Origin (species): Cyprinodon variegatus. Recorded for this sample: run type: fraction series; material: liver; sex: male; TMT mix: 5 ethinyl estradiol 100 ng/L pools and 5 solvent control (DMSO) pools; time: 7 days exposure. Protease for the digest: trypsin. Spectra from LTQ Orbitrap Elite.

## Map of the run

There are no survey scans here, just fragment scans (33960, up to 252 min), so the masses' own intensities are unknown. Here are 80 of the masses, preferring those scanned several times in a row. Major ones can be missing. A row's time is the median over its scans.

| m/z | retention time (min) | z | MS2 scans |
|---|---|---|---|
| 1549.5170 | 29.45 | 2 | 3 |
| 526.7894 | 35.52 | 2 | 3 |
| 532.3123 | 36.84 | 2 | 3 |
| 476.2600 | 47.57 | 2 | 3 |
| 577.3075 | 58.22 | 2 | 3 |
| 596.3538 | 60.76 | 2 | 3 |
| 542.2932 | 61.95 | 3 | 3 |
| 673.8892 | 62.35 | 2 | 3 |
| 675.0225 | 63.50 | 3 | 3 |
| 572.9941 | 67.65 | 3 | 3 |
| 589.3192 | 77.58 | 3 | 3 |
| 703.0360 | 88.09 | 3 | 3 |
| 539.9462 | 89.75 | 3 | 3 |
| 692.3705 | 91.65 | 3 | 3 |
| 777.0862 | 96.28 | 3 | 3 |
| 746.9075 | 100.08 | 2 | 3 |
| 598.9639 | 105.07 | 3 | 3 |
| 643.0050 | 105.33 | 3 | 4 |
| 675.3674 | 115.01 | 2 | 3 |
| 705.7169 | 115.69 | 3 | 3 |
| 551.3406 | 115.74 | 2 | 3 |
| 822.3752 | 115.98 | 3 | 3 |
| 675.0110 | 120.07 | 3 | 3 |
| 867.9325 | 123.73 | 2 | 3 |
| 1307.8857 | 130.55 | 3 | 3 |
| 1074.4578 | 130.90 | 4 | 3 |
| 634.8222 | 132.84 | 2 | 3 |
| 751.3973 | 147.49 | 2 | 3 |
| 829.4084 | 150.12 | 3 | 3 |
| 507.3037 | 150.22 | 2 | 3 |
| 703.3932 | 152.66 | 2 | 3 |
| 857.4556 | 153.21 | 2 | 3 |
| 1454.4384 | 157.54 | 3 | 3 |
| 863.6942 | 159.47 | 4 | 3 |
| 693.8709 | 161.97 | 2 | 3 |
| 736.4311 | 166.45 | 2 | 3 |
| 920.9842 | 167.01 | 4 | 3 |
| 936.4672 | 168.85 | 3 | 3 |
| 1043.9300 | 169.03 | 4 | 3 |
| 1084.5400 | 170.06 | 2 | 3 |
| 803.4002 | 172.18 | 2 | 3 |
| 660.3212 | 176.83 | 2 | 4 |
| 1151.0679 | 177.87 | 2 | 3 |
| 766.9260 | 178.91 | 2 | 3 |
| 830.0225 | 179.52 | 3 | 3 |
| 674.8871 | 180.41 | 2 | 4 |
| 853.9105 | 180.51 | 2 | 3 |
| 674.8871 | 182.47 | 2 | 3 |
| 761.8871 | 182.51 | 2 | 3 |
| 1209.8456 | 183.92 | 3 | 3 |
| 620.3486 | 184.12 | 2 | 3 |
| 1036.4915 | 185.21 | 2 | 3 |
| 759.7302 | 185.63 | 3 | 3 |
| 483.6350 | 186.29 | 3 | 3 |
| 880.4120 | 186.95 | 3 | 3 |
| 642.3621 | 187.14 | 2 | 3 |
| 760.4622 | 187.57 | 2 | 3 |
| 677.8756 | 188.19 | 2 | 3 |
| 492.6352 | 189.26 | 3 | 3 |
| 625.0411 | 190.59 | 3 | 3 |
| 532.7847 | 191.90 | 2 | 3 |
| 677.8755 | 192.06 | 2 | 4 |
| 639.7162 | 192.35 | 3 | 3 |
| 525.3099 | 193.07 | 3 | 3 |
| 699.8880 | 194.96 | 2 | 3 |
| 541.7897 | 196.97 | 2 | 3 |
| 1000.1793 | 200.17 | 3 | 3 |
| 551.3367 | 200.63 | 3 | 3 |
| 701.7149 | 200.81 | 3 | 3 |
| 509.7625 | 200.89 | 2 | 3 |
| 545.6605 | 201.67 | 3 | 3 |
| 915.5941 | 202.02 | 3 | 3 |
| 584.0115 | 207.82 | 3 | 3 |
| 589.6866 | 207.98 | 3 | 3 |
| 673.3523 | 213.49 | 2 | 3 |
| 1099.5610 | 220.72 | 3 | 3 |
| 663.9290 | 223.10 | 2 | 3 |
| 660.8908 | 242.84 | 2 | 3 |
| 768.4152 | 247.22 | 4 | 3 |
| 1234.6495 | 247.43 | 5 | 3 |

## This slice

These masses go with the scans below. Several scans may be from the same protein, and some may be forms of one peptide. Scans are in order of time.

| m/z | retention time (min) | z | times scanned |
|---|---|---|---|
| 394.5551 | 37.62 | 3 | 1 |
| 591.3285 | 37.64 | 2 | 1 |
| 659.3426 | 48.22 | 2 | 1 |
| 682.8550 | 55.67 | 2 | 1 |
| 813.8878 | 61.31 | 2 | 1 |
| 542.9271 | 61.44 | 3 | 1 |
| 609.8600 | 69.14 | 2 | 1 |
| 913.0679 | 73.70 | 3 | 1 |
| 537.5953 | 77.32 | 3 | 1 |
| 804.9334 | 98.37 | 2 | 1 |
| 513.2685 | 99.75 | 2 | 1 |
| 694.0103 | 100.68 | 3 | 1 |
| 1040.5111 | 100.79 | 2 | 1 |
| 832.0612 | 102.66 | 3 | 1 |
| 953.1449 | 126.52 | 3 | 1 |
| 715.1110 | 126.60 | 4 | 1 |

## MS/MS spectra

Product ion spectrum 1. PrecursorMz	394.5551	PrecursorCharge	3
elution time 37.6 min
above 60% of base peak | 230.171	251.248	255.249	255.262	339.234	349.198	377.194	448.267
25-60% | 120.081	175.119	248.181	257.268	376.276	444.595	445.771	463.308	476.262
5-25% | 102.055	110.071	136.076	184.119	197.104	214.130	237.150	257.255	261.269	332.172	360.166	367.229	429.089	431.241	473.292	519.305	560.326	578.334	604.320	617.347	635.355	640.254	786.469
Annotated peaks: 376.276 -> y1 +K(+229.16), 463.308 -> y2 +S, 578.334 -> y3 +D, 635.355 -> y4 +G, 214.130 -> b2 +RG, 377.194 -> b3 +Y, 476.262 -> b4 +V, 604.320 -> b6 +AG, 560.326 -> y3-18, 617.347 -> y4-18, 197.104 -> b2-17, 360.166 -> b3-17, 349.198 -> a3, 448.267 -> a4, 136.076 -> Imm-Y, 230.171 -> whole tag
Potential peptides:
* RGYVAGDSK(+229.16) 99%

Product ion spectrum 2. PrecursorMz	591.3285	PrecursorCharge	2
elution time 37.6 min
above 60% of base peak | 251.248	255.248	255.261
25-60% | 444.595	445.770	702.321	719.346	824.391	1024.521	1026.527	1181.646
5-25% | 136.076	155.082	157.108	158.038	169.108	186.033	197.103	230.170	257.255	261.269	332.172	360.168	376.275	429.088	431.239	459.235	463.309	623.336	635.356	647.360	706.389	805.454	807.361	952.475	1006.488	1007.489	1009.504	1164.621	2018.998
The same neutral mass as scan 1, at another charge and at about the same time. Shared peaks include that scan's y1, y2 and y4.
Annotated peaks: 376.275 -> y1 +K(+229.16), 463.309 -> y2 +S, 635.356 -> y4 +GD, 706.389 -> y5 +A, 805.454 -> y6 +V, 719.346 -> b7, 197.103 -> b2-17, 360.168 -> b3-17, 459.235 -> b4-17, 702.321 -> b7-17, 1181.646 -> precursor, 136.076 -> Imm-Y, 230.170 -> whole tag
Potential peptides:
* RGYVAGDSK(+229.16) 99%

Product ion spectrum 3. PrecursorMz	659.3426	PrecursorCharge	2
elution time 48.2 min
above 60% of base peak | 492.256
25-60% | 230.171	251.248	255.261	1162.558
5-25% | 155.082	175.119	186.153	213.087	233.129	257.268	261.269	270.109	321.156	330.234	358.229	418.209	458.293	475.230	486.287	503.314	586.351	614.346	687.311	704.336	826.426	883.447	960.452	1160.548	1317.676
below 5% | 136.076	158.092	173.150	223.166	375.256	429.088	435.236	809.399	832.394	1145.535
Annotated peaks: 175.119 -> y1 +R, 435.236 -> y3 +PY, 492.256 -> y4 +G, 704.336 -> y6 +PD, 832.394 -> y7 +Q, 960.452 -> y8 +Q, 358.229 -> b1 +(+229.16)-Q, 486.287 -> b2 +Q, 614.346 -> b3 +Q, 826.426 -> b5 +PD, 883.447 -> b6 +G, 158.092 -> y1-17, 321.156 -> y2-17, 418.209 -> y3-17, 475.230 -> y4-17, 687.311 -> y6-17, 809.399 -> b5-17, 330.234 -> a1, 458.293 -> a2, 586.351 -> a3, 1317.676 -> precursor, 155.082 -> GP internal, 213.087 -> PD internal, 270.109 -> PDG internal, 136.076 -> Imm-Y, 230.171 -> whole tag
Potential peptides:
* (+229.16)-QQQPDGPYR 99%

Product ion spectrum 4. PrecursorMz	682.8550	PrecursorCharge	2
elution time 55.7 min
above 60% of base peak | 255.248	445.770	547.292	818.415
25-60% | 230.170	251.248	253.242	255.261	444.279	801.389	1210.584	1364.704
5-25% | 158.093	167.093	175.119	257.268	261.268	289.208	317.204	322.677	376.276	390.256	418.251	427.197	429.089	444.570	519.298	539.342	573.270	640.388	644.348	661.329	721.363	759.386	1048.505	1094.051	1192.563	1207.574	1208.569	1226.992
Annotated peaks: 175.119 -> y1 +R, 721.363 -> y6, 818.415 -> y7 +P, 1048.505 -> y9 +TE, 317.204 -> b1 +(+229.16)-S, 418.251 -> b2 +T, 547.292 -> b3 +E, 644.348 -> b4 +P, 158.093 -> y1-17, 801.389 -> y7-17, 289.208 -> a1, 390.256 -> a2, 519.298 -> a3, 1364.704 -> precursor, 573.270 -> PPYSQ internal, 230.170 -> whole tag
Potential peptides:
* (+229.16)-STEPPYSQAR 99%

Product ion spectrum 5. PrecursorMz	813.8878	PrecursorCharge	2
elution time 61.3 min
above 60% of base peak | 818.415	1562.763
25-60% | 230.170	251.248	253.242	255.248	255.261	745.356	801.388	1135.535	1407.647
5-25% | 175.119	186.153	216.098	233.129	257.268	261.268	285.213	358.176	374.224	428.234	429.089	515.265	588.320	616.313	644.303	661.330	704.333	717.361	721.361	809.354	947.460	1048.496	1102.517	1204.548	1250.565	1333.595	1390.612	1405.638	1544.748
Relative to scan 4, the neutral mass is about 262.07 Da heavier. Recurring here: scan 4's y1, y6, y7 and y9. Shifted by that mass: that scan's b3 to 809.354 (b5 here).
Annotated peaks: 175.119 -> y1 +R, 721.361 -> y6, 818.415 -> y7 +P, 947.460 -> y8 +E, 1048.496 -> y9 +T, 1135.535 -> y10 +S, 1250.565 -> y11 +D, 809.354 -> b5, 704.333 -> y6-17, 801.388 -> y7-17, 428.234 -> b2-64, 515.265 -> b3-64, 616.313 -> b4-64, 745.356 -> b5-64, 358.176 -> PPY internal, 644.303 -> PPYSQA internal, 230.170 -> whole tag
Potential peptides:
* (+229.16)-M(+15.99)DSTEPPYSQAR 99%

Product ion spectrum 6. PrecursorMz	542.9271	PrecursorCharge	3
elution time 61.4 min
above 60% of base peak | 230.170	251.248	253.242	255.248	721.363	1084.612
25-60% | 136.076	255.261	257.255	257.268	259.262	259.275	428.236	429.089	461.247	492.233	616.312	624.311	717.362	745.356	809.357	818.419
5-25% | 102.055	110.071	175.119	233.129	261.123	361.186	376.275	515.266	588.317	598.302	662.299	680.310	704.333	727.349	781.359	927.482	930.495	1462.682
Same neutral mass as scan 5, in a different charge state and at about the same time. Shared peaks include scan 5's b5, y1, y6 and y7.
Annotated peaks: 175.119 -> y1 +R, 461.247 -> y4 +SQA, 624.311 -> y5 +Y, 721.363 -> y6 +P, 361.186 -> y6^2, 818.419 -> y7 +P, 492.233 -> b2 +(+229.16)-M(+15.99)D, 680.310 -> b4 +ST, 809.357 -> b5 +E, 704.333 -> y6-17, 428.236 -> b2-64, 515.266 -> b3-64, 616.312 -> b4-64, 662.299 -> b4-18, 745.356 -> b5-64, 781.359 -> a5, 102.055 -> Imm-E, 136.076 -> Imm-Y, 230.170 -> whole tag
Potential peptides:
* (+229.16)-M(+15.99)DSTEPPYSQAR 99%

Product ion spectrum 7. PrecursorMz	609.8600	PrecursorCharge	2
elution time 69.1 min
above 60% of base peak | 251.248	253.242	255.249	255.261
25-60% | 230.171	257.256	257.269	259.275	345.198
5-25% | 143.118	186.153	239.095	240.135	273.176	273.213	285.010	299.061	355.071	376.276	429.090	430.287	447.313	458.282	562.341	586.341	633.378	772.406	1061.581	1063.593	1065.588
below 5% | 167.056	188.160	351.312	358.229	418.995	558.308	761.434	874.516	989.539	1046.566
Annotated peaks: 376.276 -> y1 +K(+229.16), 447.313 -> y2 +A, 562.341 -> y3 +D, 633.378 -> y4 +A, 761.434 -> y5 +Q, 874.516 -> y6 +I, 345.198 -> b1 +(+229.16)-D, 458.282 -> b2 +I, 586.341 -> b3 +Q, 772.406 -> b5 +AD, 430.287 -> a2, 230.171 -> whole tag
Potential peptides:
* (+229.16)-DIQADAK(+229.16) 99%

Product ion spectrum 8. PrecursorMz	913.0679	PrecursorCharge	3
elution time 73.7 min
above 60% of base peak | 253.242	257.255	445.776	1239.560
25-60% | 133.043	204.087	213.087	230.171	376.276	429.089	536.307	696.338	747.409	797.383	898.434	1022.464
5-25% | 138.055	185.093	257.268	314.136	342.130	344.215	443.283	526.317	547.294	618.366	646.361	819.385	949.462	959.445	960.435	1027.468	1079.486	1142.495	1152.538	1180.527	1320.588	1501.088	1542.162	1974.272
Annotated peaks: 344.215 -> b1 +(+229.16)-N, 1142.495 -> b9, 1239.560 -> b10 +P, 133.043 -> Imm-C(cam), 230.171 -> whole tag
Potential peptides:
* (+229.16)-NDDAHSSEGPSSC(+57.02)SPPSSSTTSTGR 35%
* another sequence or form 65%

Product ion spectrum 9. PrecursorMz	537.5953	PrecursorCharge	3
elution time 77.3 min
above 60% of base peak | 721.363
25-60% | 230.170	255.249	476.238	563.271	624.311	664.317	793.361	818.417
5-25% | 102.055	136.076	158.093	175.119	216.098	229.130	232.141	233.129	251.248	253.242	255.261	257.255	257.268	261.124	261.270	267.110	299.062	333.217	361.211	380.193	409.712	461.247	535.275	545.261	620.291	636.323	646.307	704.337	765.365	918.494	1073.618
Compared with scan 6, the neutral mass is about 16.00 Da lighter. Shared peaks include scan 6's y1, y4, y5, y6 and y7. Moved by the same mass: scan 6's b2 to 476.238, b4 to 664.317, b5 to 793.361.
Annotated peaks: 175.119 -> y1 +R, 461.247 -> y4 +SQA, 624.311 -> y5 +Y, 721.363 -> y6 +P, 818.417 -> y7 +P, 409.712 -> y7^2, 361.211 -> b1 +(+229.16)-M, 476.238 -> b2 +D, 563.271 -> b3 +S, 664.317 -> b4 +T, 793.361 -> b5 +E, 158.093 -> y1-17, 229.130 -> y2-17, 704.337 -> y6-17, 545.261 -> b3-18, 646.307 -> b4-18, 333.217 -> a1, 535.275 -> a3, 636.323 -> a4, 765.365 -> a5, 216.098 -> SQ internal, 233.129 -> PY-28 internal, 261.124 -> PY internal, 102.055 -> Imm-E, 136.076 -> Imm-Y, 230.170 -> whole tag
Potential peptides:
* (+229.16)-MDSTEPPYSQAR 99%

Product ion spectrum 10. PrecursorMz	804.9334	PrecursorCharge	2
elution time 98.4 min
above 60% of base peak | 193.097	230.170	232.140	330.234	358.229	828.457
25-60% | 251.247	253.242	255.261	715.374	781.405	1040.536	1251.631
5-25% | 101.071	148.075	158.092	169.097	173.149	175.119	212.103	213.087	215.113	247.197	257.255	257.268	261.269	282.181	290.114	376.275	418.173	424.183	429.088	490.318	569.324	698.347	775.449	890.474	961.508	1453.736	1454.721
Annotated peaks: 175.119 -> y1 +R, 232.140 -> y2 +G, 715.374 -> y7, 828.457 -> y8 +I, 1040.536 -> y10 +PD, 1251.631 -> y12 +PN, 358.229 -> b1 +(+229.16)-Q, 569.324 -> b3 +PN, 781.405 -> b5 +PD, 158.092 -> y1-17, 215.113 -> y2-17, 698.347 -> y7-17, 330.234 -> a1, 169.097 -> PA internal, 212.103 -> PN internal, 213.087 -> PD internal, 282.181 -> IPA internal, 424.183 -> PNPD internal, 101.071 -> Imm-Q, 230.170 -> whole tag
Potential peptides:
* (+229.16)-QPNPDIPALSDGR 99%

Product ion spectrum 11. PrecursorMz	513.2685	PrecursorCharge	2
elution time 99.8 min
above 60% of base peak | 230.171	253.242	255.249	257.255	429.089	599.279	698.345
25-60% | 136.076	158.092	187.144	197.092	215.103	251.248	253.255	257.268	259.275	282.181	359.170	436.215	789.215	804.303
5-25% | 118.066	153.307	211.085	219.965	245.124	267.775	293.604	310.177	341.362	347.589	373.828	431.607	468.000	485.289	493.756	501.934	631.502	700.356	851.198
Annotated peaks: 436.215 -> y4, 599.279 -> y5 +Y, 698.345 -> y6 +V, 215.103 -> b2 +(+42.01)-AT, 158.092 -> y1-17, 245.124 -> y2-17, 197.092 -> b2-18, 310.177 -> b3-18, 136.076 -> Imm-Y
Potential peptides:
* (+42.01)-ATLVYSSSR 85%
* another sequence or form 15%

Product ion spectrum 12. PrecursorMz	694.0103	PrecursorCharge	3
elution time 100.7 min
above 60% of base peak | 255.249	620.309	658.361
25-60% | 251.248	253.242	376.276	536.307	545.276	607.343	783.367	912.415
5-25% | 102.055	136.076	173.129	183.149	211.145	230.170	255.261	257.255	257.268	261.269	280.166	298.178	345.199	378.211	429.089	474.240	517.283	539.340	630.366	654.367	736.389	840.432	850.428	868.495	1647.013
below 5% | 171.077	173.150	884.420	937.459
Annotated peaks: 376.276 -> y1 +K(+229.16), 539.340 -> y2 +Y, 654.367 -> y3 +D, 840.432 -> y5 +GE, 620.309 -> b4, 783.367 -> b5 +Y, 912.415 -> b6 +E, 884.420 -> a6, 102.055 -> Imm-E, 136.076 -> Imm-Y, 230.170 -> whole tag
Potential peptides:
* (+229.16)-TSSDYEQSLGEDYK(+229.16) 99%
Apparently also in the isolation window: (+229.16)-DEALPLSTSSNEAC(+57.02)K(+229.16) (3+, m/z 694.03): 474.240 -> b2, 536.307 -> y2, 545.276 -> b3, 607.343 -> y3, 658.361 -> b4, 736.389 -> y4, 850.428 -> y5, 868.495 -> b6, 937.459 -> y6

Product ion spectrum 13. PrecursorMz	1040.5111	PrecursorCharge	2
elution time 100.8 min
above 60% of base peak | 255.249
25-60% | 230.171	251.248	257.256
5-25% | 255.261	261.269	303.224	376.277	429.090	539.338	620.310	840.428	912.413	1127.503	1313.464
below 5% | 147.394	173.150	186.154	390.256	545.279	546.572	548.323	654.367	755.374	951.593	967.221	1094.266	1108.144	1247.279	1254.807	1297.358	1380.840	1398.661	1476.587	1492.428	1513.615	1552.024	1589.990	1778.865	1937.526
Same neutral mass as scan 12, in a different charge state and at about the same time. The peaks in common include that scan's b4, b6, y1, y2, y3 and y5.
Annotated peaks: 376.277 -> y1 +K(+229.16), 539.338 -> y2 +Y, 654.367 -> y3 +D, 840.428 -> y5 +GE, 620.310 -> b4, 912.413 -> b6 +YE, 1127.503 -> b8 +QS, 303.224 -> a1, 390.256 -> a2, 230.171 -> whole tag
Potential peptides:
* (+229.16)-TSSDYEQSLGEDYK(+229.16) 99%

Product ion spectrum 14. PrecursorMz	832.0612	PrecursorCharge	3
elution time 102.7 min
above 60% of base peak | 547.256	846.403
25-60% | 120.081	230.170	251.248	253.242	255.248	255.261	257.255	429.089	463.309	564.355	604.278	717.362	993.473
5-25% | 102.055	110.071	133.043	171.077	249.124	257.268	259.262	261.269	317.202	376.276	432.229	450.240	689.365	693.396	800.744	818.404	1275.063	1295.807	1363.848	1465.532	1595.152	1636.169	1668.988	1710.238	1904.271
Annotated peaks: 376.276 -> y1 +K(+229.16), 463.309 -> y2 +S, 564.355 -> y3 +T, 693.396 -> y4 +E, 317.202 -> b1 +(+229.16)-S, 432.229 -> b2 +D, 547.256 -> b3 +N(+0.98), 604.278 -> b4 +G, 717.362 -> b5 +L, 846.403 -> b6 +E, 993.473 -> b7 +F, 689.365 -> a5, 818.404 -> a6, 249.124 -> FT internal, 102.055 -> Imm-E, 120.081 -> Imm-F, 133.043 -> Imm-C(cam), 230.170 -> whole tag
Potential peptides:
* (+229.16)-SDN(+0.98)GLEFTSTC(+57.02)SGNTETSK(+229.16) 99%

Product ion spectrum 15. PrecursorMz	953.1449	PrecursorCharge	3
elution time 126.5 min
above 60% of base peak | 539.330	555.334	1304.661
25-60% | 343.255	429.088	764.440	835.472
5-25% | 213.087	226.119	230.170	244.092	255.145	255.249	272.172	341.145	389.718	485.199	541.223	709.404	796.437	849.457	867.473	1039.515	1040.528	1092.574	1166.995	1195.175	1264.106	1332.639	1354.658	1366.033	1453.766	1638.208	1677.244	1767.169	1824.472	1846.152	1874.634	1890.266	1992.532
Annotated peaks: 272.172 -> y2 +PR, 539.330 -> y5 +PGL, 764.440 -> y7 +PQ, 835.472 -> y8 +A, 1092.574 -> y10 +QE, 1304.661 -> y12 +PD, 343.255 -> b1 +(+229.16)-L, 555.334 -> b3 +PD, 709.404 -> b5 +PG, 796.437 -> b6 +S, 867.473 -> b7 +A, 1039.515 -> b9 +GD, 255.145 -> y2-17, 849.457 -> b7-18, 213.087 -> PD internal, 226.119 -> PQ internal, 244.092 -> DQ internal, 341.145 -> PDQ internal, 485.199 -> PGSAGD internal, 541.223 -> PDQEA internal, 230.170 -> whole tag
Potential peptides:
* (+229.16)-LPDPGSAGDQADSLPDQEAPQPGLPR 90%

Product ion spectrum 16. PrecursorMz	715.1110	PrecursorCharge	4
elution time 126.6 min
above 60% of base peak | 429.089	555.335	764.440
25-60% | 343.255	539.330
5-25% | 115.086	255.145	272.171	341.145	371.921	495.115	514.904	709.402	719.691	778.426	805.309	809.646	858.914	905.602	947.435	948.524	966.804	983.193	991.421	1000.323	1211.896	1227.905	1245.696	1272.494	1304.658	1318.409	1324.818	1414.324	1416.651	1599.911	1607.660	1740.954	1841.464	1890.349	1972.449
The same neutral mass as scan 15, in a different charge state and at about the same time. Recurring here: scan 15's b1, b3, b5, y2, y5, y7 and y12.
Annotated peaks: 272.171 -> y2 +PR, 539.330 -> y5 +PGL, 764.440 -> y7 +PQ, 1304.658 -> y12, 343.255 -> b1 +(+229.16)-L, 555.335 -> b3 +PD, 709.402 -> b5 +PG, 255.145 -> y2-17, 778.426 -> b6-18, 341.145 -> PDQ internal
Potential peptides:
* (+229.16)-LPDPGSAGDQADSLPDQEAPQPGLPR 90%

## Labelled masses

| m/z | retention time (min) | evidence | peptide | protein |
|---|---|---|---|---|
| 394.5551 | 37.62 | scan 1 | RGYVAGDSK(+229.16) | Elongation factor 1-alpha (A0A3Q2DBM8) |
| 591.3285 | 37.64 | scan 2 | RGYVAGDSK(+229.16) | Elongation factor 1-alpha (A0A3Q2DBM8) |
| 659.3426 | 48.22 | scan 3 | (+229.16)-QQQPDGPYR | Fatty acid synthase (A0A3Q2DYF7) |
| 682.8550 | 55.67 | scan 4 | (+229.16)-STEPPYSQAR | Elongation factor 1-alpha (A0A3Q2DBM8) |
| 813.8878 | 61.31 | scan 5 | (+229.16)-M(+15.99)DSTEPPYSQAR | Elongation factor 1-alpha (A0A3Q2DBM8) |
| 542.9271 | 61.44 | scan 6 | (+229.16)-M(+15.99)DSTEPPYSQAR | Elongation factor 1-alpha (A0A3Q2DBM8) |
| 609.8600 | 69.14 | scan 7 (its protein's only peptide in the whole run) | (+229.16)-DIQADAK(+229.16) | Potassium channel tetramerisation domain containing 12.2 (A0A3Q2E7B7) (rests on one peptide) |
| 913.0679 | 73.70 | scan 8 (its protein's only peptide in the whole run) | (+229.16)-NDDAHSSEGPSSC(+57.02)SPPSSSTTSTGR (only a guess) | PRDM12, if the peptide is right (rests on one peptide) |
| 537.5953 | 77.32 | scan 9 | (+229.16)-MDSTEPPYSQAR | Elongation factor 1-alpha (A0A3Q2DBM8) |
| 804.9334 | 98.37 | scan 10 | (+229.16)-QPNPDIPALSDGR | Fatty acid synthase (A0A3Q2DYF7) |
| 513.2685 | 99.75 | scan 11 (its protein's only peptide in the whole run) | (+42.01)-ATLVYSSSR | Keratin, type I cytoskeletal 13-like (A0A3Q2CWI0) (or a close relative) (rests on one peptide) |
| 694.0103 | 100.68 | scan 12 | (+229.16)-TSSDYEQSLGEDYK(+229.16) | Fatty acid synthase (A0A3Q2DYF7) |
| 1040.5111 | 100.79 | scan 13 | (+229.16)-TSSDYEQSLGEDYK(+229.16) | Fatty acid synthase (A0A3Q2DYF7) |
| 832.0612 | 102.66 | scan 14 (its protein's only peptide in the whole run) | (+229.16)-SDN(+0.98)GLEFTSTC(+57.02)SGNTETSK(+229.16) | Non-selective voltage-gated ion channel VDAC1 (A0A3Q2CZ33) (rests on one peptide) |
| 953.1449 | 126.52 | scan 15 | (+229.16)-LPDPGSAGDQADSLPDQEAPQPGLPR | Fatty acid synthase (A0A3Q2DYF7) |
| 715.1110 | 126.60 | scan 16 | (+229.16)-LPDPGSAGDQADSLPDQEAPQPGLPR | Fatty acid synthase (A0A3Q2DYF7) |

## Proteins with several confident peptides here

- Scans 1, 2, 4, 5, 6 and 9: 3 peptides of Elongation factor 1-alpha (A0A3Q2DBM8). These scans cover residues 155-166 and 322-330 of its 494 residues.
- Scans 3, 10, 12, 13, 15 and 16: 4 peptides of Fatty acid synthase (A0A3Q2DYF7). These scans cover residues 361-373, 1141-1166, 1902-1910 and 2054-2067 of its 2085 residues.